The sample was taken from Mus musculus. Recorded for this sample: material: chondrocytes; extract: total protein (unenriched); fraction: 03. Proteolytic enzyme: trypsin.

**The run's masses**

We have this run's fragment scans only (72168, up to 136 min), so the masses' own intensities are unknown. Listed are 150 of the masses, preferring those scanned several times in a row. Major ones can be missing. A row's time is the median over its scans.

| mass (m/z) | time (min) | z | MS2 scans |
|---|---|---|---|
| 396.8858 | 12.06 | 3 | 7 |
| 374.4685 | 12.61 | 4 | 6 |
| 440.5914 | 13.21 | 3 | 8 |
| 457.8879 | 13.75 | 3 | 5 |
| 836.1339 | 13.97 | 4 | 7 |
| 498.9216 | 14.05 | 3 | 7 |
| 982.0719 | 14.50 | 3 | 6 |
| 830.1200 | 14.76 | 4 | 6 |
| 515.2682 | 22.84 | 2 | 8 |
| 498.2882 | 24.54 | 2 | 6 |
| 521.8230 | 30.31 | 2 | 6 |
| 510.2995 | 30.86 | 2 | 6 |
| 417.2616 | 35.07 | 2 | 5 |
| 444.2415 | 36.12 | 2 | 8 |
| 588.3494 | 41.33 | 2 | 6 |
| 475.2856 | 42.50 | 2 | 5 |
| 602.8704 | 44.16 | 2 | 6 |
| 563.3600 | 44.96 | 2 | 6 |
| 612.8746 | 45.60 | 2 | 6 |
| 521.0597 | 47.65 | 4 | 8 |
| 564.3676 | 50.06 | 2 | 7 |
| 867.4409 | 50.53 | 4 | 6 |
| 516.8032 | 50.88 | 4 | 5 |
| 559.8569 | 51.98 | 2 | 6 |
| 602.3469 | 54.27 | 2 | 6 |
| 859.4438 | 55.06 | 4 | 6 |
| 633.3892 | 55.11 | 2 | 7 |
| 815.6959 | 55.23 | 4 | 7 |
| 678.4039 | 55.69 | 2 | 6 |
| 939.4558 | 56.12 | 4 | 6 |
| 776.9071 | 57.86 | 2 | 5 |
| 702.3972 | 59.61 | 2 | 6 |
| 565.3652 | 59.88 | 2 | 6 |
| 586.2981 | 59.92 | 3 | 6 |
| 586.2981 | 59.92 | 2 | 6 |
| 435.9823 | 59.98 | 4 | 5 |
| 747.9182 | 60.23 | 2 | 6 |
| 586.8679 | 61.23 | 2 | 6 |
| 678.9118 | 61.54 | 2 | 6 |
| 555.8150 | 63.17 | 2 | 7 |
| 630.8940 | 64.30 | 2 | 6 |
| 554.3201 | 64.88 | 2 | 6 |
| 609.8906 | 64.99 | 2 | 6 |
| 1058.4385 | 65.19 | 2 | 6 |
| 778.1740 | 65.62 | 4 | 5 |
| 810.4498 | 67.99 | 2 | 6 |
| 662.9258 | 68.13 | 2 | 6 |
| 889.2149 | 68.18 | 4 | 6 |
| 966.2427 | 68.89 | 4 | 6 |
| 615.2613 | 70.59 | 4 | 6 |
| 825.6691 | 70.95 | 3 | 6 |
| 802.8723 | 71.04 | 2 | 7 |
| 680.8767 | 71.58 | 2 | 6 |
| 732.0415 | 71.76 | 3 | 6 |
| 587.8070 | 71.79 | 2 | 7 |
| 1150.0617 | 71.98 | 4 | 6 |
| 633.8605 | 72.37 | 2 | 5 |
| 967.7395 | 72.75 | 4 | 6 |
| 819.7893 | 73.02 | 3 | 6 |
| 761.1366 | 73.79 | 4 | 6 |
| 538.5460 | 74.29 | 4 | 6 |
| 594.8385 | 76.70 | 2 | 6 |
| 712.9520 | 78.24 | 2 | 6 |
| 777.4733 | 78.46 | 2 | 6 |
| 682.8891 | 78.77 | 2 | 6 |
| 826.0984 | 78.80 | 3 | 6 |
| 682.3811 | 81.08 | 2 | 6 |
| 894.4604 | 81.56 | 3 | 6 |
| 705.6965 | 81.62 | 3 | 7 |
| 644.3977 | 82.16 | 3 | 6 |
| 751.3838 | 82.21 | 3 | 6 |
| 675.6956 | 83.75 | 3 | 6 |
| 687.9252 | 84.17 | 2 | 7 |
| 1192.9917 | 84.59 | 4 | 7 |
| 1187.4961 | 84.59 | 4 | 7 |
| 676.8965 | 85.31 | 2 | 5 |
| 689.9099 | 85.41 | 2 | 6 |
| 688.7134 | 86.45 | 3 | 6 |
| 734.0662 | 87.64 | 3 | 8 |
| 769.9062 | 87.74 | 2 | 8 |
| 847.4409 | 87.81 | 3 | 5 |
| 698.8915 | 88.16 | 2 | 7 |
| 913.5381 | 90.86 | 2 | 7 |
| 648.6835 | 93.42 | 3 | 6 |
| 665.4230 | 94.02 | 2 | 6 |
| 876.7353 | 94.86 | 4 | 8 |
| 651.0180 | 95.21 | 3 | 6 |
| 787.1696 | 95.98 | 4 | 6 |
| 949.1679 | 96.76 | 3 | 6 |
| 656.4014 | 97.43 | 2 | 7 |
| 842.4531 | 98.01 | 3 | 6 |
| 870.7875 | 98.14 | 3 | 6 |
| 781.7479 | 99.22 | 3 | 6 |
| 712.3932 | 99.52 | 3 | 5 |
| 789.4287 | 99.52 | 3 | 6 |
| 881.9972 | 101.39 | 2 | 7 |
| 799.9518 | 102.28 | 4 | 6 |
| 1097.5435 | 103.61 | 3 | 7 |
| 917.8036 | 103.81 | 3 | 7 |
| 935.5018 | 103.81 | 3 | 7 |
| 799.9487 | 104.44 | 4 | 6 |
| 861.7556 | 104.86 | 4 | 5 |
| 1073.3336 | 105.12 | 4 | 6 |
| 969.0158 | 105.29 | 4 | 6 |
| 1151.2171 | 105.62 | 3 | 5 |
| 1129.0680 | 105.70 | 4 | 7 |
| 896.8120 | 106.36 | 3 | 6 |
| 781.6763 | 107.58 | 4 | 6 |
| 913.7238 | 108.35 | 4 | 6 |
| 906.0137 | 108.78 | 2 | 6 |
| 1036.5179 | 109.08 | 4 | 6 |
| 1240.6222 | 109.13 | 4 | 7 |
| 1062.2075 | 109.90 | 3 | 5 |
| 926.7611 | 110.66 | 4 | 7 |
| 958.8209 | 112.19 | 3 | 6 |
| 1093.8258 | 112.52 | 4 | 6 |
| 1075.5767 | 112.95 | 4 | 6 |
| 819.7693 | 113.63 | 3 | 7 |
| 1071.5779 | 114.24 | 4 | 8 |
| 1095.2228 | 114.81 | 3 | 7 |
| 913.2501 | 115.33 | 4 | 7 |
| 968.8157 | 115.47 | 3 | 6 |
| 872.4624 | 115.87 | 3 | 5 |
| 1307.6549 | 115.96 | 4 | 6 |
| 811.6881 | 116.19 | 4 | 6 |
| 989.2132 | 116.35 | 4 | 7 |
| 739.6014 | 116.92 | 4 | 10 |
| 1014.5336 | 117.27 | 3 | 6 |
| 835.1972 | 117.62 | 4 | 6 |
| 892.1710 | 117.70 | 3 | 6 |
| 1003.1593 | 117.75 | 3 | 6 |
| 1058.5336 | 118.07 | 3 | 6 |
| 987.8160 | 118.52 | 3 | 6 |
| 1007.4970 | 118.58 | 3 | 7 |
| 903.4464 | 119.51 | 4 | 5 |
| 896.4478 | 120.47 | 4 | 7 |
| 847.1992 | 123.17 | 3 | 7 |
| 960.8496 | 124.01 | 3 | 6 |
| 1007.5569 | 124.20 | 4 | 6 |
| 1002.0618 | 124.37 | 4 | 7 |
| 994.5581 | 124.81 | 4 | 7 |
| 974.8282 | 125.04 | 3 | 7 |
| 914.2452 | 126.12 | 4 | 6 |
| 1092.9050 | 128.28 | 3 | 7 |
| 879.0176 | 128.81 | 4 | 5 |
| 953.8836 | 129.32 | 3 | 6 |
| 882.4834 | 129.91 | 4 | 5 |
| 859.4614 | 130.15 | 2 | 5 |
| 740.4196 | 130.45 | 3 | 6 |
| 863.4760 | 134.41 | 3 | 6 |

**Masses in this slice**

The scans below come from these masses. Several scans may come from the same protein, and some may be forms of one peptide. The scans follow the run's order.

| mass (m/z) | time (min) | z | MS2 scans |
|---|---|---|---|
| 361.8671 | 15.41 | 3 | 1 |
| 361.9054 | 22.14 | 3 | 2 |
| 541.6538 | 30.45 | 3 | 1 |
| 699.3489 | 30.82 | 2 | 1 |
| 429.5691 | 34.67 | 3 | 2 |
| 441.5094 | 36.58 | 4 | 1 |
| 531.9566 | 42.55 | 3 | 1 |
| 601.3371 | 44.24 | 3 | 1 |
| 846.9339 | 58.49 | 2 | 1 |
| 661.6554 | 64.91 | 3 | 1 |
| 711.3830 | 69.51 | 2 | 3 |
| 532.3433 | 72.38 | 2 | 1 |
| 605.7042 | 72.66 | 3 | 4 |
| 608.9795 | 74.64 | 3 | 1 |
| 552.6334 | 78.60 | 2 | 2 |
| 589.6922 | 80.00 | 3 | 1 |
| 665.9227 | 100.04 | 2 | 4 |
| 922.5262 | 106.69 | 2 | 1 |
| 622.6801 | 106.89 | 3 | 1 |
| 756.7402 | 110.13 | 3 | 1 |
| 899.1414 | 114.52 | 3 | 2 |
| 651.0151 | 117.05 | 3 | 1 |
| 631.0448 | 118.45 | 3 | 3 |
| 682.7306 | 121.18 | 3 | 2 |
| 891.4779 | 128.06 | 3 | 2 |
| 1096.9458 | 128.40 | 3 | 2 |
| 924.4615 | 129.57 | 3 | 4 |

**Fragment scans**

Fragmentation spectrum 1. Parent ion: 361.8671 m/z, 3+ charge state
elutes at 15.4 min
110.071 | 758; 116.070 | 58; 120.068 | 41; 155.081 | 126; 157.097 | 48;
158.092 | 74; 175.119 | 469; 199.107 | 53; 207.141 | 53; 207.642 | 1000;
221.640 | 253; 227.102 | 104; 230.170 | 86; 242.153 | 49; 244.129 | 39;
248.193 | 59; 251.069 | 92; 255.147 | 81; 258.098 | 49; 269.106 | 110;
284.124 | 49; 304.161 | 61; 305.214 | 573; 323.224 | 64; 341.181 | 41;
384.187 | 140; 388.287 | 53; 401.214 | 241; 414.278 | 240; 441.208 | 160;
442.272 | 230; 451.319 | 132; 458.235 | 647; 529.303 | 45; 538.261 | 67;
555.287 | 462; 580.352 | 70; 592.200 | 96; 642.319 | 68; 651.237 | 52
Suggested sequence: [TMTpro]-HSPGPER, 0.99
Source protein: CAP-Gly domain-containing linker protein 2 (Clip2, Q9Z0H8)
Peaks accounted for:
mz,ion
110.071,imm. H
155.081,int PG
158.092,y1-NH3+
175.119,y1+
199.107,int PE-CO
221.640,b1++
227.102,int PE
284.124,int GPE
304.161,y2+
305.214,tag ion
384.187,y3-NH3+
401.214,y3+
414.278,a1+
441.208,y4-NH3+
442.272,b1+
458.235,y4+
529.303,b2+
538.261,y5-NH3+
555.287,y5+
642.319,y6+

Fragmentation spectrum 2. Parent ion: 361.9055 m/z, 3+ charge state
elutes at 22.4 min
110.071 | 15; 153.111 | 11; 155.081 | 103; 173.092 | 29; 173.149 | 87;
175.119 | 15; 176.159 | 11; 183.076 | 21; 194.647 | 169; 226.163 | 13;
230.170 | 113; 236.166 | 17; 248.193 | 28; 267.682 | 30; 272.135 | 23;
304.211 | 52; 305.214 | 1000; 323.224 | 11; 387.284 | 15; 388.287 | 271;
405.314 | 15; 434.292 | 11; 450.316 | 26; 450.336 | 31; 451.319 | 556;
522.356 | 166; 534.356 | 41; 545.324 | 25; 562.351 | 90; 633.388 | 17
Suggested sequence: unassigned

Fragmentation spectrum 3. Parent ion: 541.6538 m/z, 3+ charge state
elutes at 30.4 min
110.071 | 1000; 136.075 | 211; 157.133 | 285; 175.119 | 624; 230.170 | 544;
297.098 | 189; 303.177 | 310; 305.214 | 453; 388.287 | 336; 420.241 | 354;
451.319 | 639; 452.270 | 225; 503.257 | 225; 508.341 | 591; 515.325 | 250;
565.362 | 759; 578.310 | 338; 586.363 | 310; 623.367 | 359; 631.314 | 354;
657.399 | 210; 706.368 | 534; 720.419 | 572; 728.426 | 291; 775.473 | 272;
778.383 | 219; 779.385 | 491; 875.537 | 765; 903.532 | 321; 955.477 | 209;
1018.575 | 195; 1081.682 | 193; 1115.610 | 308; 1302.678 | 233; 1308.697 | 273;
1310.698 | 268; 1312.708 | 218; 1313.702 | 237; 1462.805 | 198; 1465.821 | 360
Suggested sequence: [TMTpro]-RAAATQPDGK[TMTpro], 0.99
Source protein: Staphylococcal nuclease domain-containing protein 1 (Snd1, Q78PY7)
Peaks accounted for:
mz,ion
305.214,tag ion
451.319,y1+
452.270,b6++
508.341,y2+
515.325,b2-NH3+
578.310,b9-NH3++
586.363,b3-NH3+
623.367,y3+
657.399,b4-NH3+
720.419,y4+
775.473,b5+
875.537,a6+
903.532,b6+
1115.610,b8+

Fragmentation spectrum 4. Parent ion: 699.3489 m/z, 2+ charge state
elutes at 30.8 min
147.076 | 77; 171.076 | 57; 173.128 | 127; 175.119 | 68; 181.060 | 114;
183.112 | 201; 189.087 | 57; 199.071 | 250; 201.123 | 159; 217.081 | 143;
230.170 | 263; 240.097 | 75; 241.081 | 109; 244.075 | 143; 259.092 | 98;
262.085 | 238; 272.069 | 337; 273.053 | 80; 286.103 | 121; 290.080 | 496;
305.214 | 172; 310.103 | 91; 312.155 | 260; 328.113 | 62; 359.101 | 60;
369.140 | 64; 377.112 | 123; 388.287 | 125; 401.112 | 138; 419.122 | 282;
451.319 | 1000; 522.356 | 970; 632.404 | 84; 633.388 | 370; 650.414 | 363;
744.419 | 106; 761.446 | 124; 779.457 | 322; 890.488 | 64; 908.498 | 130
Suggested sequence: LSEC[Carbamidomethyl]EEQAK[TMTpro], 0.99
Source protein: Staphylococcal nuclease domain-containing protein 1 (Snd1, Q78PY7)
Peaks accounted for:
mz,ion
173.128,a2+
183.112,b2-H2O+
189.087,int SE-CO
199.071,int SE-H2O
201.123,b2+
217.081,int SE
241.081,int EE-H2O
259.092,int EE
262.085,int EC[Carbamidomethyl]-CO
272.069,int EC[Carbamidomethyl]-H2O
290.080,int EC[Carbamidomethyl]
305.214,tag ion
312.155,b3-H2O+
359.101,int SEC[Carbamidomethyl]-H2O
377.112,int SEC[Carbamidomethyl]
401.112,int EC[Carbamidomethyl]E-H2O
419.122,int EC[Carbamidomethyl]E
451.319,y1+
522.356,y2+
632.404,y3-H2O+
633.388,y3-NH3+
650.414,y3+
761.446,y4-H2O+
779.457,y4+
890.488,y5-H2O+
908.498,y5+

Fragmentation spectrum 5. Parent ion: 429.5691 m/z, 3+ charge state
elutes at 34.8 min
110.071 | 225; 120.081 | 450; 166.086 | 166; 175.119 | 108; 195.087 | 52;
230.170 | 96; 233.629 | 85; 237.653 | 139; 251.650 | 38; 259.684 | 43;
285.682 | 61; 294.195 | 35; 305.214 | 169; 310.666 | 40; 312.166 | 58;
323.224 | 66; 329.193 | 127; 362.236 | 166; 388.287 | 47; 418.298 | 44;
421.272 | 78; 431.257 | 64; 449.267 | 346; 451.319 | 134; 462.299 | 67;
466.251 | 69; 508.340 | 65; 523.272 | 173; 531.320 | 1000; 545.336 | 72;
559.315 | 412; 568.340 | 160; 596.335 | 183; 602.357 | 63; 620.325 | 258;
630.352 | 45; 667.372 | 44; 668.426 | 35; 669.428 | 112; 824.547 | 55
Suggested sequence: [TMTpro]-GSFAPGHGPR, 0.99
Source protein: Transmembrane protein 160 (Tmem160, Q9D938)
Peaks accounted for:
mz,ion
110.071,imm. H
120.081,imm. F
175.119,y1+
195.087,int GH
233.629,y4++
305.214,tag ion
310.666,y6++
312.166,y3-NH3+
329.193,y3+
362.236,b1+
421.272,a2+
431.257,b2-H2O+
449.267,b2+
466.251,y4+
523.272,y5+
568.340,a3+
596.335,b3+
620.325,y6+
667.372,b4+

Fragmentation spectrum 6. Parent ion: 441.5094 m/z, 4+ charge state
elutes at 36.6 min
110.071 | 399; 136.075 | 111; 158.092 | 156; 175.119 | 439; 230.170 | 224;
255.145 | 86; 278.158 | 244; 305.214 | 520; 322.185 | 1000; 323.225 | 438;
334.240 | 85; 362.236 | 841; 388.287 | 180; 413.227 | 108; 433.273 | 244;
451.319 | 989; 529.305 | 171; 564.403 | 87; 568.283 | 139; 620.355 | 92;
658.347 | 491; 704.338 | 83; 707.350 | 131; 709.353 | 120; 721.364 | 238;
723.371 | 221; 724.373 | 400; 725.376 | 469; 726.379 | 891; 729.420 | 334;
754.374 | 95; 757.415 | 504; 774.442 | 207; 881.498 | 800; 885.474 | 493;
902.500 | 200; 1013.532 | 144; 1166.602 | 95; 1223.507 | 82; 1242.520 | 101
Suggested sequence: [TMTpro]-HSEVQQANLK[TMTpro] as its M+1 isotope, 0.99
Source protein: Coatomer subunit beta' (Copb2, O55029)
Peaks accounted for:
mz,ion
110.071,imm. H
305.214,tag ion
451.319,y1+
529.305,b2+
564.403,y2+
658.347,b3+
729.420,a4+
757.415,b4+
885.474,b5+
1013.532,b6+

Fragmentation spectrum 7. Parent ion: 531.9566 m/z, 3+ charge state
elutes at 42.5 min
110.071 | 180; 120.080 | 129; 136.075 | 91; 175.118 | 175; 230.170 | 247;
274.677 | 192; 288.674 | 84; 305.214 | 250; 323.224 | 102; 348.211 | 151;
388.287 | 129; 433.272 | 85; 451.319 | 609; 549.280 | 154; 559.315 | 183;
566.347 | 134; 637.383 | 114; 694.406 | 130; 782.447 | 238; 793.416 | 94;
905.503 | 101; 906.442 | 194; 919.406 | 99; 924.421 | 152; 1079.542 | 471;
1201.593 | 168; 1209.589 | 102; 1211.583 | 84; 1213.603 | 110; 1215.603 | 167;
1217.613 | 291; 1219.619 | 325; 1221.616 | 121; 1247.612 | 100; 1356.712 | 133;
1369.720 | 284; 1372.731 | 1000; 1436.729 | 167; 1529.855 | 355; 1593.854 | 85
Suggested sequence: [TMTpro]-RDFSM[Oxidation]ADK[TMTpro], 0.75
Source protein: Coatomer subunit beta' (Copb2, O55029), if the peptide is right
Peaks accounted for:
mz,ion
120.080,imm. F
274.677,y2-H2O++
288.674,b2++
305.214,tag ion
451.319,y1+
559.315,b2-NH3+
566.347,y2+
637.383,y3+
793.416,b4-NH3+
1079.542,b7-CH4SO+
1593.854,parent+

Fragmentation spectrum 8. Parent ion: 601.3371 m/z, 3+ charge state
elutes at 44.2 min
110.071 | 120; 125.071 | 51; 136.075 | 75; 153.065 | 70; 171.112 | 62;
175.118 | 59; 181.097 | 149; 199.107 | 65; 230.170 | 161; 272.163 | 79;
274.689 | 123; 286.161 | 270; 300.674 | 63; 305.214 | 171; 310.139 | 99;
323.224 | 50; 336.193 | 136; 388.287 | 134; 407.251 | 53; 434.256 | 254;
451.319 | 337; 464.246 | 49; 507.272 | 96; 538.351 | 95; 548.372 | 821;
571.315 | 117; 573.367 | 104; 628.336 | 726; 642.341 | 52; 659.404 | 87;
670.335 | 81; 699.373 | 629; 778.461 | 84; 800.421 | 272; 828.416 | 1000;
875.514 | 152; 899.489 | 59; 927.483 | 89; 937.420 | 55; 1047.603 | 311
Suggested sequence: [TMTpro]-EHGAEVPTEPK[TMTpro], 0.99
Source protein: EH domain-binding protein 1-like protein 1 (Ehbp1l1, Q99MS7)
Peaks accounted for:
mz,ion
110.071,imm. H
171.112,int PT-CO
181.097,int PT-H2O
199.107,int PT
274.689,y2++
286.161,b2++
305.214,tag ion
434.256,b1+
451.319,y1+
464.246,b6++
548.372,y2+
571.315,b2+
628.336,b3+
659.404,y3-H2O+
699.373,b4+
778.461,y4+
800.421,a5+
828.416,b5+
875.514,y5+
899.489,a6+
927.483,b6+

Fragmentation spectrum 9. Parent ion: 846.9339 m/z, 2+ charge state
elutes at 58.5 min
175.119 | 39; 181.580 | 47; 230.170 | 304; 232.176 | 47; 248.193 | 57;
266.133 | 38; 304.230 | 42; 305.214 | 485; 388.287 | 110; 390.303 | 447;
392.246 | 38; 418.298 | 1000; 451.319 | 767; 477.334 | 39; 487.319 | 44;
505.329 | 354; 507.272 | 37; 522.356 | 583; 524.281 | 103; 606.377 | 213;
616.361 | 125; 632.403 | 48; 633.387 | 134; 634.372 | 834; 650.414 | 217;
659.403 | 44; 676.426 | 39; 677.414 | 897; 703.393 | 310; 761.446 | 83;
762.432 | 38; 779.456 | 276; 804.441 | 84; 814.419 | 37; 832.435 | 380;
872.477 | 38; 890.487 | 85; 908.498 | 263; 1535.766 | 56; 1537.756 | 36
Relative to scan 4, the neutral mass is about 295.17 Da heavier. Shared peaks include that scan's y1+, y2+, y3+, y4+ and y5+.
Suggested sequence: [TMTpro]-LSEC[Trioxidation]EEQAK[TMTpro], 0.90
Source protein: Staphylococcal nuclease domain-containing protein 1 (Snd1, Q78PY7)
Peaks accounted for:
mz,ion
305.214,tag ion
390.303,a1+
418.298,b1+
451.319,y1+
477.334,a2+
487.319,b2-H2O+
505.329,b2+
522.356,y2+
606.377,a3+
616.361,b3-H2O+
632.403,y3-H2O+
633.387,y3-NH3+
634.372,b3+
650.414,y3+
761.446,y4-H2O+
762.432,y4-NH3+
779.456,y4+
890.487,y5-H2O+
908.498,y5+

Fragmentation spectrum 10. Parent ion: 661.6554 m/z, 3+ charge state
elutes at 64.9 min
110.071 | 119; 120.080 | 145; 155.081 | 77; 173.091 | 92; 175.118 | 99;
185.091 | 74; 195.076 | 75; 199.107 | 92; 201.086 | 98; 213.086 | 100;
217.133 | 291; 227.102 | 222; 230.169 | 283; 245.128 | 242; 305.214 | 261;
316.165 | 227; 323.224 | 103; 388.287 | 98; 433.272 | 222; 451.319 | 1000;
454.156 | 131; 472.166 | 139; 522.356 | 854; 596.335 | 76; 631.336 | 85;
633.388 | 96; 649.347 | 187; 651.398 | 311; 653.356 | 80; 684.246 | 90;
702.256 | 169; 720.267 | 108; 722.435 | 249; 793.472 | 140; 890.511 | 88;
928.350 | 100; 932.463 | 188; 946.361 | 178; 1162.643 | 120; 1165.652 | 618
Suggested sequence: ETDGSETPEPFAAEAK[TMTpro], 0.90
Source protein: Staphylococcal nuclease domain-containing protein 1 (Snd1, Q78PY7)
Peaks accounted for:
mz,ion
120.080,imm. F
173.091,int AE-CO
199.107,int TP
201.086,int AE
213.086,b2-H2O+
217.133,int PF-CO
227.102,int PE
245.128,int PF
305.214,tag ion
316.165,int PFA
451.319,y1+
472.166,b5-H2O+
522.356,y2+
633.388,y3-H2O+
651.398,y3+
702.256,b7-H2O+
720.267,b7+
722.435,y4+
793.472,y5+
928.350,b9-H2O+
946.361,b9+

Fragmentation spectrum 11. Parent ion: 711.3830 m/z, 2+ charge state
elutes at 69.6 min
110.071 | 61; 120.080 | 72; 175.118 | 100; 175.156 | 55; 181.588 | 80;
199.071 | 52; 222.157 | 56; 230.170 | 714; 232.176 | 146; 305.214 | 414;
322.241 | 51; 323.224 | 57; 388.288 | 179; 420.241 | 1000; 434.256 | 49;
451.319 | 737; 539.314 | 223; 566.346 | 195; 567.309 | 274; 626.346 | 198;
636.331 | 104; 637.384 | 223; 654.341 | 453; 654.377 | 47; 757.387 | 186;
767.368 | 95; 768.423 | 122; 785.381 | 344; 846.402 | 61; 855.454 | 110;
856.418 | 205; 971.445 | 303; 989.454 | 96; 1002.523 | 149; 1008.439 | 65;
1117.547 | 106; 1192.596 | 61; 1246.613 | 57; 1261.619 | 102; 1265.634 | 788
Suggested sequence: [TMTpro]-DFSMADK[TMTpro], 0.99
Source protein: Coatomer subunit beta' (Copb2, O55029)
Peaks accounted for:
mz,ion
120.080,imm. F
305.214,tag ion
420.241,b1+
451.319,y1+
539.314,a2+
566.346,y2+
567.309,b2+
626.346,a3+
636.331,b3-H2O+
637.384,y3+
654.341,b3+
757.387,a4+
767.368,b4-H2O+
768.423,y4+
785.381,b4+
855.454,y5+
856.418,b5+
971.445,b6+
1002.523,y6+

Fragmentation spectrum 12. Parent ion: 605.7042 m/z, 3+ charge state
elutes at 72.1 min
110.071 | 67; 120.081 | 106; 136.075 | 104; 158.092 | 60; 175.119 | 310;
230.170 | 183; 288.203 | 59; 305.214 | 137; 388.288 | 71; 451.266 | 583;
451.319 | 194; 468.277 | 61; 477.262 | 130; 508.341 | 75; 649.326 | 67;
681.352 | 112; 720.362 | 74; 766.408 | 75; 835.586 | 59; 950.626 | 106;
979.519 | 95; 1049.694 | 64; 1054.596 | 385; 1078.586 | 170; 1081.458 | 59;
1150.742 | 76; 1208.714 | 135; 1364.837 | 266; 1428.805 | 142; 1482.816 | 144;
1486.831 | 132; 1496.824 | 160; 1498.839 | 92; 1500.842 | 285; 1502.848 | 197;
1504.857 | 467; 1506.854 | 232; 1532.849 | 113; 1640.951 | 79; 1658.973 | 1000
Suggested sequence: [TMTpro]-K[TMTpro]VNVTVDYIR, 0.99
Source protein: Staphylococcal nuclease domain-containing protein 1 (Snd1, Q78PY7)
Peaks accounted for:
mz,ion
136.075,imm. Y
158.092,y1-NH3+
175.119,y1+
288.203,y2+
305.214,tag ion
451.266,y3+
766.408,y6+
950.626,b3+
979.519,y8+
1049.694,b4+
1078.586,y9+
1150.742,b5+
1364.837,b7+

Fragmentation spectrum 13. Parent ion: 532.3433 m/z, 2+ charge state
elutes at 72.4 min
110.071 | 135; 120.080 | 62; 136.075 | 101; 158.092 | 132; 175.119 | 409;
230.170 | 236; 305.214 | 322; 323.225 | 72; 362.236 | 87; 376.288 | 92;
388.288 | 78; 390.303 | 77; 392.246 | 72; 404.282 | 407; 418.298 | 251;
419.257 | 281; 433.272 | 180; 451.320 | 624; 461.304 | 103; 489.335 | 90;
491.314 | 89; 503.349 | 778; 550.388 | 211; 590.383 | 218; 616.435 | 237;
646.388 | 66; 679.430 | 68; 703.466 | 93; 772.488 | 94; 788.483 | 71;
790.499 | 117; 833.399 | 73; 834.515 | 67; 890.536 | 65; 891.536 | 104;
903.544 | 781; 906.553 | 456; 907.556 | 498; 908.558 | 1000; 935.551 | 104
Suggested sequence: [TMTpro]-LATLSVR, 0.99
Source protein: Elongation factor-like GTPase 1 (Efl1, Q8C0D5)
Peaks accounted for:
mz,ion
158.092,y1-NH3+
175.119,y1+
305.214,tag ion
390.303,a1+
418.298,b1+
489.335,b2+
590.383,b3+
646.388,y6+
703.466,b4+
772.488,b5-H2O+
790.499,b5+

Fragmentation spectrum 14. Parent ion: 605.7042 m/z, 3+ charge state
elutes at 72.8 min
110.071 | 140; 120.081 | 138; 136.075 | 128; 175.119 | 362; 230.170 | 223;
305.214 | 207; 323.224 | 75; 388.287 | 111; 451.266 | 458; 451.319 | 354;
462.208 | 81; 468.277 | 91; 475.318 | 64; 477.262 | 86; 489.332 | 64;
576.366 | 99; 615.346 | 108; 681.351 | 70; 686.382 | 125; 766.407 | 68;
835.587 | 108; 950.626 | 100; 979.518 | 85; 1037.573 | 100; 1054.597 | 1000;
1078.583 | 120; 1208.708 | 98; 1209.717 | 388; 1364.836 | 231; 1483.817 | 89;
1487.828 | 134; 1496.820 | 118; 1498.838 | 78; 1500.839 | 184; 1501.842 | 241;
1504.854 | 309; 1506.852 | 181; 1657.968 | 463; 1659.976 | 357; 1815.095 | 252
Same precursor as scan 12. The peaks in common include scan 12's b3+, b7+, y1+, y3+, y6+, y8+ and y9+.
Suggested sequence: [TMTpro]-K[TMTpro]VNVTVDYIR, 0.99
Source protein: Staphylococcal nuclease domain-containing protein 1 (Snd1, Q78PY7)
Peaks accounted for:
mz,ion
136.075,imm. Y
175.119,y1+
305.214,tag ion
451.266,y3+
766.407,y6+
950.626,b3+
979.518,y8+
1078.583,y9+
1364.836,b7+
1815.095,parent+

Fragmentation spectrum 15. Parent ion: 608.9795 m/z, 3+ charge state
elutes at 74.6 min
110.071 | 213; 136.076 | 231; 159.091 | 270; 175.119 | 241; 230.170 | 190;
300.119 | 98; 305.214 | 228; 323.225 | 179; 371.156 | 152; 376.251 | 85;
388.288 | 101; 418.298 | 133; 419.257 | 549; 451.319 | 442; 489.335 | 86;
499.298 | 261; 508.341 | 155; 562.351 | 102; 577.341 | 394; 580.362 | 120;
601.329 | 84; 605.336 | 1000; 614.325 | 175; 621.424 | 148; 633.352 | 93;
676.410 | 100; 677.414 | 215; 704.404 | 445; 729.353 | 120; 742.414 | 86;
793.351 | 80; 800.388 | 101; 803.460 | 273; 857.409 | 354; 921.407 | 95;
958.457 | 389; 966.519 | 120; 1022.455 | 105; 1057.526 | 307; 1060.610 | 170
Suggested sequence: [TMTpro]-NWVVTGADDM[Oxidation]QIR, 0.99
Source protein: Coatomer subunit beta' (Copb2, O55029)
Peaks accounted for:
mz,ion
159.091,imm. W
175.119,y1+
305.214,tag ion
419.257,b1+
499.298,y4-CH4SO+
577.341,a2+
605.336,b2+
614.325,y5-CH4SO+
676.410,a3+
704.404,b3+
729.353,y6-CH4SO+
793.351,y6+
800.388,y7-CH4SO+
857.409,y8-CH4SO+
921.407,y8+
958.457,y9-CH4SO+
1022.455,y9+
1057.526,y10-CH4SO+

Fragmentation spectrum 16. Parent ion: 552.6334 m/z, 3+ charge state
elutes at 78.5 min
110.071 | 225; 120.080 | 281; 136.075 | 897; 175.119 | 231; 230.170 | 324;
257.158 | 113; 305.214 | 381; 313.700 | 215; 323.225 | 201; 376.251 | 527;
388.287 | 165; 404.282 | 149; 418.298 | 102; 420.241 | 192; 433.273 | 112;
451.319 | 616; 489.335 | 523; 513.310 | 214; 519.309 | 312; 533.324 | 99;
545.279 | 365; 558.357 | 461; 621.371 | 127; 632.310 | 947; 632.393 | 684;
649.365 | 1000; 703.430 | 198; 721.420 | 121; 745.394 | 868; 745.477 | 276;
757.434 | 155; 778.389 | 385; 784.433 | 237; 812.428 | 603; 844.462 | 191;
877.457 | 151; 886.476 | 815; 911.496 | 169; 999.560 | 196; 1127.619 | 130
Suggested sequence: [TMTpro]-ALC[Carbamidomethyl]YVISGQGQR, 0.99
Source protein: Microtubule-associated protein 1S (Map1s, Q8C052)
Peaks accounted for:
mz,ion
136.075,imm. Y
175.119,y1+
305.214,tag ion
376.251,b1+
489.335,b2+
545.279,y5+
621.371,a3+
632.310,y6+
649.365,b3+
745.394,y7+
784.433,a4+
812.428,b4+
844.462,y8+
911.496,b5+

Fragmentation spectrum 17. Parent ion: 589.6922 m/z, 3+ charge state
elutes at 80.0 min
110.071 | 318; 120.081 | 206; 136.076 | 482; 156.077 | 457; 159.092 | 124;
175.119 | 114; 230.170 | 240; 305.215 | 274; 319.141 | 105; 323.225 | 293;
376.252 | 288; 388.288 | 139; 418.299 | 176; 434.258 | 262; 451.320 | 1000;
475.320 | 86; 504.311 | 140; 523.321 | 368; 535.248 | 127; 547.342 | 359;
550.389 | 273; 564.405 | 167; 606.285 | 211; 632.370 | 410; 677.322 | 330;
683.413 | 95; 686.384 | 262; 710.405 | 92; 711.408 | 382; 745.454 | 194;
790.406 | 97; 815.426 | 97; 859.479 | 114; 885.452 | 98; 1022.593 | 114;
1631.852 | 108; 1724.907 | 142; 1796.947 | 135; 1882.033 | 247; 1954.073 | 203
Suggested sequence: [TMTpro]-AQQLLSSGNLK[TMTpro], 0.99
Source protein: Lysine-specific demethylase 5B (Kdm5b, Q80Y84)
Peaks accounted for:
mz,ion
305.215,tag ion
376.252,b1+
451.320,y1+
504.311,b2+
564.405,y2+
632.370,b3+
745.454,b4+

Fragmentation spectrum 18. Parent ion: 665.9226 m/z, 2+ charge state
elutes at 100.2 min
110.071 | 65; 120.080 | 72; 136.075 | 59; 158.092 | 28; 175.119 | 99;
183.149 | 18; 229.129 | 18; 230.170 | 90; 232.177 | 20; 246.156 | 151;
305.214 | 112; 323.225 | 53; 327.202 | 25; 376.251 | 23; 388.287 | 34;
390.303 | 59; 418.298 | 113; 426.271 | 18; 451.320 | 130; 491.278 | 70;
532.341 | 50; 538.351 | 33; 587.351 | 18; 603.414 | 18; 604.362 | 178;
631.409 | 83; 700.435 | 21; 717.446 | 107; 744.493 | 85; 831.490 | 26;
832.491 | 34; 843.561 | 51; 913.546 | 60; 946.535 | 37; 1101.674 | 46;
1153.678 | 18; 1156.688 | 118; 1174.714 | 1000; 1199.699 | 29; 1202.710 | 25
Suggested sequence: [TMTpro]-INVLVLEAR, 0.99
Source protein: Amine oxidase [flavin-containing] A (Maoa, Q64133)
Peaks accounted for:
mz,ion
158.092,y1-NH3+
175.119,y1+
229.129,y2-NH3+
246.156,y2+
305.214,tag ion
327.202,int NVL
390.303,a1+
418.298,b1+
426.271,int NVLV
532.341,b2+
587.351,y5+
603.414,a3+
631.409,b3+
700.435,y6+
744.493,b4+
843.561,b5+
913.546,y8+

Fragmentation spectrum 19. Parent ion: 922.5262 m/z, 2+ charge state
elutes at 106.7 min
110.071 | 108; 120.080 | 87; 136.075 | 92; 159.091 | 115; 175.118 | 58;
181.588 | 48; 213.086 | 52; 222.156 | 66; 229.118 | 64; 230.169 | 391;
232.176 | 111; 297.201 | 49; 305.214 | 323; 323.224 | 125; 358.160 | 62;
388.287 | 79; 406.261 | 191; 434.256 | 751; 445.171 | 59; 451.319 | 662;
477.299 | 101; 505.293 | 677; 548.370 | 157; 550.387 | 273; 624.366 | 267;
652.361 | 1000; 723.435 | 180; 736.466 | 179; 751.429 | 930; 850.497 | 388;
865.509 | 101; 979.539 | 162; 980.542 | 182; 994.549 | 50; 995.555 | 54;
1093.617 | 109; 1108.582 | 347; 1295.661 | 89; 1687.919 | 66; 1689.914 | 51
Suggested sequence: [TMTpro]-EAFVVEEWVK[TMTpro], 0.99
Source protein: Coatomer subunit beta' (Copb2, O55029)
Peaks accounted for:
mz,ion
120.080,imm. F
159.091,imm. W
229.118,int VE
305.214,tag ion
358.160,int VEE
406.261,a1+
434.256,b1+
445.171,int EEW
451.319,y1+
477.299,a2+
505.293,b2+
550.387,y2+
624.366,a3+
652.361,b3+
723.435,a4+
736.466,y3+
751.429,b4+
850.497,b5+
865.509,y4+
979.539,b6+
980.542,b6+ M+1
994.549,y5+
995.555,y5+ M+1
1093.617,y6+
1108.582,b7+

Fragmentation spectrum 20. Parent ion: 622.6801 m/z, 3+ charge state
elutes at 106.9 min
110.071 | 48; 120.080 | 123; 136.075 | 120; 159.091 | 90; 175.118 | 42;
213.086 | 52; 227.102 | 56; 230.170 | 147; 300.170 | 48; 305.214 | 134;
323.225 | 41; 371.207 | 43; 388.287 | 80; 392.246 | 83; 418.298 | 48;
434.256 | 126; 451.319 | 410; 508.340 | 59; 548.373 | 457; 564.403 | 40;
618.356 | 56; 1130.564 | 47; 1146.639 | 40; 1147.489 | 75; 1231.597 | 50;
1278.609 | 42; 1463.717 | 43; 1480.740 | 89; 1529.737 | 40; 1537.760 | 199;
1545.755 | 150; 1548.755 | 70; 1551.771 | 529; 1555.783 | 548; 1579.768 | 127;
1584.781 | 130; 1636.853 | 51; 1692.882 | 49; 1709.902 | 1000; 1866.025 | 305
Suggested sequence: [TMTpro]-EAFVVEEWVK[TMTpro], carrying a sodium ion in place of a proton (+21.982 Da) at an undetermined site, 0.30
Source protein: Coatomer subunit beta' (Copb2, O55029), if the peptide is right
Peaks accounted for:
mz,ion
120.080,imm. F
159.091,imm. W
305.214,tag ion
434.256,b1+
451.319,y1+
1130.564,b7+
1866.025,parent+

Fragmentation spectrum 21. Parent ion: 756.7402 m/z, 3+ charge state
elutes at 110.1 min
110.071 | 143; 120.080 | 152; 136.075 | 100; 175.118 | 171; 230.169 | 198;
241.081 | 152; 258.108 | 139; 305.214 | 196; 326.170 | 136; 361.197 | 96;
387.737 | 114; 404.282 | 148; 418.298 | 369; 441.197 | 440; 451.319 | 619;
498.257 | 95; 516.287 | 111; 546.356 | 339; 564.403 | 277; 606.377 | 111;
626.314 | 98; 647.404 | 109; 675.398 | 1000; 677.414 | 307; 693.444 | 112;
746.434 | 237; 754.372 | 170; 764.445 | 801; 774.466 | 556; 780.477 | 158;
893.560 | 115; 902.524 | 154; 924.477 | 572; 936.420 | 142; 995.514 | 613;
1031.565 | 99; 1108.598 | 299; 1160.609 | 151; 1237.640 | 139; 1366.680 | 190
Suggested sequence: [TMTpro]-LQEVQEELAGLQQHWR, 0.99
Source protein: CAP-Gly domain-containing linker protein 2 (Clip2, Q9Z0H8)
Peaks accounted for:
mz,ion
110.071,imm. H
175.118,y1+
258.108,int QE
305.214,tag ion
361.197,y2+
418.298,b1+
498.257,y3+
546.356,b2+
626.314,y4+
647.404,a3+
675.398,b3+
754.372,y5+
774.466,b4+
902.524,b5+
924.477,y7+
995.514,y8+
1031.565,b6+
1108.598,y9+
1160.609,b7+
1237.640,y10+
1366.680,y11+

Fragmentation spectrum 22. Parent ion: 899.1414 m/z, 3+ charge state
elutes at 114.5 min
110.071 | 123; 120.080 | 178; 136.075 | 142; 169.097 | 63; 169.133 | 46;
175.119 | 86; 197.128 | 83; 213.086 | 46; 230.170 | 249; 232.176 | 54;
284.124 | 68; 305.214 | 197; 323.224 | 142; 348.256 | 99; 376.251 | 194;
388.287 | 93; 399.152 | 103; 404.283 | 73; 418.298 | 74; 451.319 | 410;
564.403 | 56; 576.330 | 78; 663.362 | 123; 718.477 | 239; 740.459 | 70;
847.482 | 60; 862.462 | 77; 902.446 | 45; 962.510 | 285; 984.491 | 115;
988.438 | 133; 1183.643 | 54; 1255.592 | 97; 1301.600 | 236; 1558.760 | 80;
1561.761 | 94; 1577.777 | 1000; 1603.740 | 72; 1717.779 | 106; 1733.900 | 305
Suggested sequence: [TMTpro]-AAESLADPTEYENLFPGLK[TMTpro] + a sodium ion in place of a proton (+21.982 Da) (site open), 0.90
Source protein: Coatomer subunit beta' (Copb2, O55029)
Peaks accounted for:
mz,ion
120.080,imm. F
136.075,imm. Y
213.086,int DP
284.124,int ADP
305.214,tag ion
348.256,a1+
376.251,b1+
451.319,y1+
564.403,y2+
576.330,b3+
663.362,b4+
718.477,y4+
847.482,b6+
962.510,b7+
1603.740,b12+
1717.779,b13+
1733.900,y12+

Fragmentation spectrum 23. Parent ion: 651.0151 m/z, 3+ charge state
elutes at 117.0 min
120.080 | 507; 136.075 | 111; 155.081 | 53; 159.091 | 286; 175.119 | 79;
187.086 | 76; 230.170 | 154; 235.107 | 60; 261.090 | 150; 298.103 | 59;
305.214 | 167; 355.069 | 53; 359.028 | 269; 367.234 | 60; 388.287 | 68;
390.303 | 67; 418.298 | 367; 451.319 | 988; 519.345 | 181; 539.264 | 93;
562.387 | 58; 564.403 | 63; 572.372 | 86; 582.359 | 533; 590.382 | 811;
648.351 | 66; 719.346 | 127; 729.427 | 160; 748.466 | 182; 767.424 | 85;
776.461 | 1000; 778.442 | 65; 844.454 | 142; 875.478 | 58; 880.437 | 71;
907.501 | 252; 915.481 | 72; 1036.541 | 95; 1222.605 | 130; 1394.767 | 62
Suggested sequence: [TMTpro]-LTAWMEADFMK[TMTpro], 0.99
Source protein: Leukocyte elastase inhibitor (Serpinb9, O08797)
Peaks accounted for:
mz,ion
120.080,imm. F
159.091,imm. W
261.090,int ME
305.214,tag ion
390.303,a1+
418.298,b1+
451.319,y1+
519.345,b2+
562.387,a3+
572.372,b3-H2O+
582.359,y2+
590.382,b3+
729.427,y3+
748.466,a4+
776.461,b4+
844.454,y4+
907.501,b5+
1036.541,b6+
1222.605,b8+

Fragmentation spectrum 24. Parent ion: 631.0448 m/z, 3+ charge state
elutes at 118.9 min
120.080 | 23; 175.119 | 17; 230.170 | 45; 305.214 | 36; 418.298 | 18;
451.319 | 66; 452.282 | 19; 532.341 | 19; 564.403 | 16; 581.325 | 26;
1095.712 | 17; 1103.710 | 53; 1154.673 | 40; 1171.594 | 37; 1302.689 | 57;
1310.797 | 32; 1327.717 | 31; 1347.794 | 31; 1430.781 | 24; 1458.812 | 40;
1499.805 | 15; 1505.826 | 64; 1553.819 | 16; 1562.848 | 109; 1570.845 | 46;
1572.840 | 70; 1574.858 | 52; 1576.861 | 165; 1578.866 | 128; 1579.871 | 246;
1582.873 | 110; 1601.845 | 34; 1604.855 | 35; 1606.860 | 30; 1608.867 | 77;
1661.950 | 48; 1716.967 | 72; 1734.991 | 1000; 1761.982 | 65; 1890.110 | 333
Suggested sequence: [TMTpro]-FELALQLGELK[TMTpro], carrying a sodium ion in place of a proton (+21.982 Da) at an undetermined site, 0.30
Source protein: Coatomer subunit beta' (Copb2, O55029), if the peptide is right
Peaks accounted for:
mz,ion
120.080,imm. F
305.214,tag ion
451.319,y1+
452.282,b1+
564.403,y2+
581.325,b2+
1310.797,y9+
1327.717,b9+

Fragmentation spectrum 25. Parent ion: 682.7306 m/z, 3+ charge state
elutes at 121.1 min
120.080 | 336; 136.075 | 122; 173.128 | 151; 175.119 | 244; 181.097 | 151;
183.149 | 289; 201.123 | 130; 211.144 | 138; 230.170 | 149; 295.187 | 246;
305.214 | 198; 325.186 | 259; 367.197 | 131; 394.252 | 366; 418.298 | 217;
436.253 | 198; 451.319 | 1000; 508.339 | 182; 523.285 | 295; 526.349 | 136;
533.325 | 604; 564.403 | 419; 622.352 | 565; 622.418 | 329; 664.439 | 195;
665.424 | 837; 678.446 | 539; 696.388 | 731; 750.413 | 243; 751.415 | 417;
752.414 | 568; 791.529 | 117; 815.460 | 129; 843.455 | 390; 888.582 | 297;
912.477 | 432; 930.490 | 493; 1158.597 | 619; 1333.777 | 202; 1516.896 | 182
Suggested sequence: [TMTpro]-IDYFSLDPLNIK[TMTpro], 0.99
Source protein: EH domain-binding protein 1-like protein 1 (Ehbp1l1, Q99MS7)
Peaks accounted for:
mz,ion
120.080,imm. F
136.075,imm. Y
173.128,int SL-CO
183.149,int PL-CO
201.123,int SL
211.144,int PL
305.214,tag ion
325.186,int PLN
418.298,b1+
451.319,y1+
533.325,b2+
564.403,y2+
678.446,y3+
696.388,b3+
791.529,y4+
815.460,a4+
843.455,b4+
888.582,y5+
912.477,b5-H2O+
930.490,b5+
1158.597,b7+
1333.777,y9-NH3+

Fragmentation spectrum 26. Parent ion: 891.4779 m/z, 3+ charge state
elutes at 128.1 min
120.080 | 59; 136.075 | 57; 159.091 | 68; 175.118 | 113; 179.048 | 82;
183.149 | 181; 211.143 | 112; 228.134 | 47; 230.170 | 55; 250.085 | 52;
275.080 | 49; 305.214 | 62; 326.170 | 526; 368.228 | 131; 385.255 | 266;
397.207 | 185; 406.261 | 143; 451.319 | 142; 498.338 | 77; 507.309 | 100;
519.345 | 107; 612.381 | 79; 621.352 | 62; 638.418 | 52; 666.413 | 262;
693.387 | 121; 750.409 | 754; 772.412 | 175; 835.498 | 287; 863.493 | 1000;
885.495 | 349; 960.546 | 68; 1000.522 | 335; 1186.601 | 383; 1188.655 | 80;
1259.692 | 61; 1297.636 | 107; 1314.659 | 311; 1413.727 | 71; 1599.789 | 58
Suggested sequence: [TMTpro]-TTWGLPIDAVQWDIC[Carbamidomethyl]NLPLR, 0.99
Source protein: tRNA (guanine(6)-N(2))-methyltransferase THUMP3 (Thumpd3, P97770)
Peaks accounted for:
mz,ion
159.091,imm. W
175.118,y1+
183.149,int LP-CO
211.143,int LP
228.134,int VQ
275.080,int C[Carbamidomethyl]N
305.214,tag ion
326.170,int PID
368.228,y3-NH3+
385.255,y3+
397.207,int PIDA
406.261,b1+
498.338,y4+
507.309,b2+
612.381,y5+
693.387,b3+
750.409,b4+
772.412,y6+
835.498,a5+
863.493,b5+
885.495,y7+
960.546,b6+
1000.522,y8+
1186.601,y9+
1188.655,b8+
1259.692,b9+
1297.636,y10-NH3+
1314.659,y10+
1413.727,y11+
1599.789,y13+

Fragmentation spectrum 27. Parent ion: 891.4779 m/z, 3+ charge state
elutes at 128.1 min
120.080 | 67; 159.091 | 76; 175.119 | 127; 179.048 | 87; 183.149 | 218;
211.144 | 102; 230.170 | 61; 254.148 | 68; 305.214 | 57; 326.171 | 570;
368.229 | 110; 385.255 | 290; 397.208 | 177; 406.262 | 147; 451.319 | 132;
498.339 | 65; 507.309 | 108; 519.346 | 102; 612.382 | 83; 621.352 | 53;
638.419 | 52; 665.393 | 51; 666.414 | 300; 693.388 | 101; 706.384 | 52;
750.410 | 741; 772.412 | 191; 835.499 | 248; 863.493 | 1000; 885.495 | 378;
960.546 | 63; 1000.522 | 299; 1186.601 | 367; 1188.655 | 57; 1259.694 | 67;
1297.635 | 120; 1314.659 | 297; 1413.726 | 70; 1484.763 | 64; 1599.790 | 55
The same precursor as scan 26 and at about the same time. Shared peaks include scan 26's y5+, y6+, y7+, y8+, y9+, y10+, y11+ and y13+.
Suggested sequence: [TMTpro]-TTWGLPIDAVQWDIC[Carbamidomethyl]NLPLR, 0.99
Source protein: tRNA (guanine(6)-N(2))-methyltransferase THUMP3 (Thumpd3, P97770)
Peaks accounted for:
mz,ion
159.091,imm. W
175.119,y1+
183.149,int LP-CO
211.144,int LP
305.214,tag ion
326.171,int PID
368.229,y3-NH3+
385.255,y3+
397.208,int PIDA
406.262,b1+
498.339,y4+
507.309,b2+
612.382,y5+
665.393,a3+
693.388,b3+
750.410,b4+
772.412,y6+
835.499,a5+
863.493,b5+
885.495,y7+
960.546,b6+
1000.522,y8+
1186.601,y9+
1188.655,b8+
1259.694,b9+
1297.635,y10-NH3+
1314.659,y10+
1413.726,y11+
1484.763,y12+
1599.790,y13+

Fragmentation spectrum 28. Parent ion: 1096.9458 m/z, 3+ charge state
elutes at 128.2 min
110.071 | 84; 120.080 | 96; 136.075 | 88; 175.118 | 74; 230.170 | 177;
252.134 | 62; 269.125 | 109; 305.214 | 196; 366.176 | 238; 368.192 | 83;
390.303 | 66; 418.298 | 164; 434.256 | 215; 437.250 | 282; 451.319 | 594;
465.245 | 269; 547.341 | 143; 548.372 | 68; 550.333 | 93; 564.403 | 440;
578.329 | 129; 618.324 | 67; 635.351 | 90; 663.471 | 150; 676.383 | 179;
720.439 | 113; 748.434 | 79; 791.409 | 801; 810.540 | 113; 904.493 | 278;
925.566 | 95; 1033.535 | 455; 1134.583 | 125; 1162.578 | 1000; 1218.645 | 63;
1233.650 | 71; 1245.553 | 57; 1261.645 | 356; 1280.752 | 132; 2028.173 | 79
Suggested sequence: [TMTpro]-ELEDLEEVPPGNVLGIGGLQDFVLK[TMTpro], 0.99
Source protein: Elongation factor-like GTPase 1 (Efl1, Q8C0D5)
Peaks accounted for:
mz,ion
120.080,imm. F
252.134,int PPG
269.125,int PGN
305.214,tag ion
366.176,int PPGN
368.192,int PGNV
434.256,b1+
451.319,y1+
465.245,int PPGNV
547.341,b2+
564.403,y2+
578.329,int PPGNVL
663.471,y3+
676.383,b3+
791.409,b4+
810.540,y4+
904.493,b5+
925.566,y5+
1033.535,b6+
1134.583,a7+
1162.578,b7+
1233.650,a8+
1261.645,b8+
1280.752,y9+
2028.173,y17+

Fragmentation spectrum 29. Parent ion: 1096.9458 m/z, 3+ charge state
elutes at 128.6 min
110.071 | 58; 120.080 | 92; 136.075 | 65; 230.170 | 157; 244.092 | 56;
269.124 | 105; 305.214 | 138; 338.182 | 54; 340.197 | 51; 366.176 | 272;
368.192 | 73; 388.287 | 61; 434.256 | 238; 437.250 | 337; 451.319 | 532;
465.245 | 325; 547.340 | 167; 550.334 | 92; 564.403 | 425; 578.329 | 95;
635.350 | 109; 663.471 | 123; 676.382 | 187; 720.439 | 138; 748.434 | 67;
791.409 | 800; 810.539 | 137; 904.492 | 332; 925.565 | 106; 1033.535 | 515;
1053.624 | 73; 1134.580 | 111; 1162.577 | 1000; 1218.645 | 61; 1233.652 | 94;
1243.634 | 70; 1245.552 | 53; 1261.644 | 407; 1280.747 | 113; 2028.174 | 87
Same precursor as scan 28 and at about the same time. The peaks in common include scan 28's b8+, y1+, y2+, y3+, y4+, y5+, y9+ and y17+.
Suggested sequence: [TMTpro]-ELEDLEEVPPGNVLGIGGLQDFVLK[TMTpro], 0.99
Source protein: Elongation factor-like GTPase 1 (Efl1, Q8C0D5)
Peaks accounted for:
mz,ion
120.080,imm. F
244.092,int QD
269.124,int PGN
305.214,tag ion
366.176,int PPGN
368.192,int PGNV
434.256,b1+
451.319,y1+
465.245,int PPGNV
547.340,b2+
564.403,y2+
578.329,int PPGNVL
663.471,y3+
676.382,b3+
791.409,b4+
810.539,y4+
904.492,b5+
925.565,y5+
1033.535,b6+
1053.624,y6+
1134.580,a7+
1162.577,b7+
1233.652,a8+
1243.634,b8-H2O+
1261.644,b8+
1280.747,y9+
2028.174,y17+

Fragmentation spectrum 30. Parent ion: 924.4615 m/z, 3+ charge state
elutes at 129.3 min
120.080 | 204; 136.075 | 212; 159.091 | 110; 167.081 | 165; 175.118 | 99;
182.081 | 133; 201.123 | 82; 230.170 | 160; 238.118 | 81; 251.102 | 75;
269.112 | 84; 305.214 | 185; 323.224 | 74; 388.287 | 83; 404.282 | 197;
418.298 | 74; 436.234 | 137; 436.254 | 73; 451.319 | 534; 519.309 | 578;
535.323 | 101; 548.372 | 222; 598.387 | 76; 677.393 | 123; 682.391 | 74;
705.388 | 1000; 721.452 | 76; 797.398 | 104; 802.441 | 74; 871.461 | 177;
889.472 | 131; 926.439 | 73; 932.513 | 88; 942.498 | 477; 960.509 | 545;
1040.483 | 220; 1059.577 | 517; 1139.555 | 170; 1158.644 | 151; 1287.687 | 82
Suggested sequence: [TMTpro]-EFSEENVLFWLAC[Carbamidomethyl]EDFK[TMTpro], 0.65
Source protein: Regulator of G-protein signaling 10 (Rgs10, Q9CQE5), if the peptide is right
Peaks accounted for:
mz,ion
120.080,imm. F
159.091,imm. W
305.214,tag ion
451.319,y1+
598.387,y2+
797.398,b4+
926.439,b5+
1040.483,b6+
1139.555,b7+

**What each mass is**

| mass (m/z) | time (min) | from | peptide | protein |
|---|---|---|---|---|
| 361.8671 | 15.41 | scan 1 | [TMTpro]-HSPGPER | Clip2 |
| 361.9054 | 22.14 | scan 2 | unassigned | - |
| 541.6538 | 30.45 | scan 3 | [TMTpro]-RAAATQPDGK[TMTpro] | Snd1 |
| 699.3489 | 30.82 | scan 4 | LSEC[Carbamidomethyl]EEQAK[TMTpro] | Snd1 |
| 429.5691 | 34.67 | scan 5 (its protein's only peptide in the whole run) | [TMTpro]-GSFAPGHGPR | Tmem160 (rests on one peptide) |
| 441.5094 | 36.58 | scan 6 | [TMTpro]-HSEVQQANLK[TMTpro] as its M+1 isotope | Copb2 |
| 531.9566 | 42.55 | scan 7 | [TMTpro]-RDFSM[Oxidation]ADK[TMTpro] (uncertain) | Copb2, if the peptide is right |
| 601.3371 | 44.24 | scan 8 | [TMTpro]-EHGAEVPTEPK[TMTpro] | Ehbp1l1 |
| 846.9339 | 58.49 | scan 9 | [TMTpro]-LSEC[Trioxidation]EEQAK[TMTpro] | Snd1 |
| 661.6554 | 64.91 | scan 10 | ETDGSETPEPFAAEAK[TMTpro] | Snd1 |
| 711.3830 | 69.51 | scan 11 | [TMTpro]-DFSMADK[TMTpro] | Copb2 |
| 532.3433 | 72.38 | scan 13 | [TMTpro]-LATLSVR | Efl1 |
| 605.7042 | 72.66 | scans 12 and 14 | [TMTpro]-K[TMTpro]VNVTVDYIR | Snd1 |
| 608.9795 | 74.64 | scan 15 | [TMTpro]-NWVVTGADDM[Oxidation]QIR | Copb2 |
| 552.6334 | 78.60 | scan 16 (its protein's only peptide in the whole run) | [TMTpro]-ALC[Carbamidomethyl]YVISGQGQR | Map1s (rests on one peptide) |
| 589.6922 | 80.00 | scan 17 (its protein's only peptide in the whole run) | [TMTpro]-AQQLLSSGNLK[TMTpro] | Kdm5b (rests on one peptide) |
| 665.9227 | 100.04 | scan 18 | [TMTpro]-INVLVLEAR | Maoa |
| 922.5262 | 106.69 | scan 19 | [TMTpro]-EAFVVEEWVK[TMTpro] | Copb2 |
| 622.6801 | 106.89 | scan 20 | [TMTpro]-EAFVVEEWVK[TMTpro] and a sodium ion in place of a proton (+21.982 Da), position not fixed by the fragments (only a guess) | Copb2, if the peptide is right |
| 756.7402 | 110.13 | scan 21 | [TMTpro]-LQEVQEELAGLQQHWR | Clip2 |
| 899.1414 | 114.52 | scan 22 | [TMTpro]-AAESLADPTEYENLFPGLK[TMTpro] and a sodium ion in place of a proton (+21.982 Da), position not fixed by the fragments | Copb2 |
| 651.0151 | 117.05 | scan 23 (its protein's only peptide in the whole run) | [TMTpro]-LTAWMEADFMK[TMTpro] | Serpinb9 (rests on one peptide) |
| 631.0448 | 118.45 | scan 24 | [TMTpro]-FELALQLGELK[TMTpro] and a sodium ion in place of a proton (+21.982 Da), position not fixed by the fragments (only a guess) | Copb2, if the peptide is right |
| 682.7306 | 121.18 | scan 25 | [TMTpro]-IDYFSLDPLNIK[TMTpro] | Ehbp1l1 |
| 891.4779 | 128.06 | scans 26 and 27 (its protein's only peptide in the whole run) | [TMTpro]-TTWGLPIDAVQWDIC[Carbamidomethyl]NLPLR | Thumpd3 (rests on one peptide) |
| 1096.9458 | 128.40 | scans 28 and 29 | [TMTpro]-ELEDLEEVPPGNVLGIGGLQDFVLK[TMTpro] | Efl1 |
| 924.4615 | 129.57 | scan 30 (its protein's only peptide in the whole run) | [TMTpro]-EFSEENVLFWLAC[Carbamidomethyl]EDFK[TMTpro] (uncertain) | Rgs10, if the peptide is right (rests on one peptide) |

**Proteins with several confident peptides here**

- Scans 1 and 21: 2 peptides of CAP-Gly domain-containing linker protein 2 (Clip2, Q9Z0H8). These scans cover residues 690-705 and 923-929 of its 1047 residues.
- Scans 3, 4, 9, 10, 12 and 14: 4 peptides of Staphylococcal nuclease domain-containing protein 1 (Snd1, Q78PY7). These scans cover residues 62-71, 149-157, 234-249 and 414-423 of its 910 residues.
- Scans 6, 11, 15, 19 and 22: 5 peptides of Coatomer subunit beta' (Copb2, O55029). These scans cover residues 70-82, 319-328, 602-608 and 784-812 of its 905 residues. Scans 7, 20 and 24 may belong here too.
- Scans 8 and 25: 2 peptides of EH domain-binding protein 1-like protein 1 (Ehbp1l1, Q99MS7). These scans cover residues 1258-1269 and 1358-1368 of its 1716 residues.
- Scans 13, 28 and 29: 2 peptides of Elongation factor-like GTPase 1 (Efl1, Q8C0D5). These scans cover residues 570-594 and 748-754 of its 1127 residues.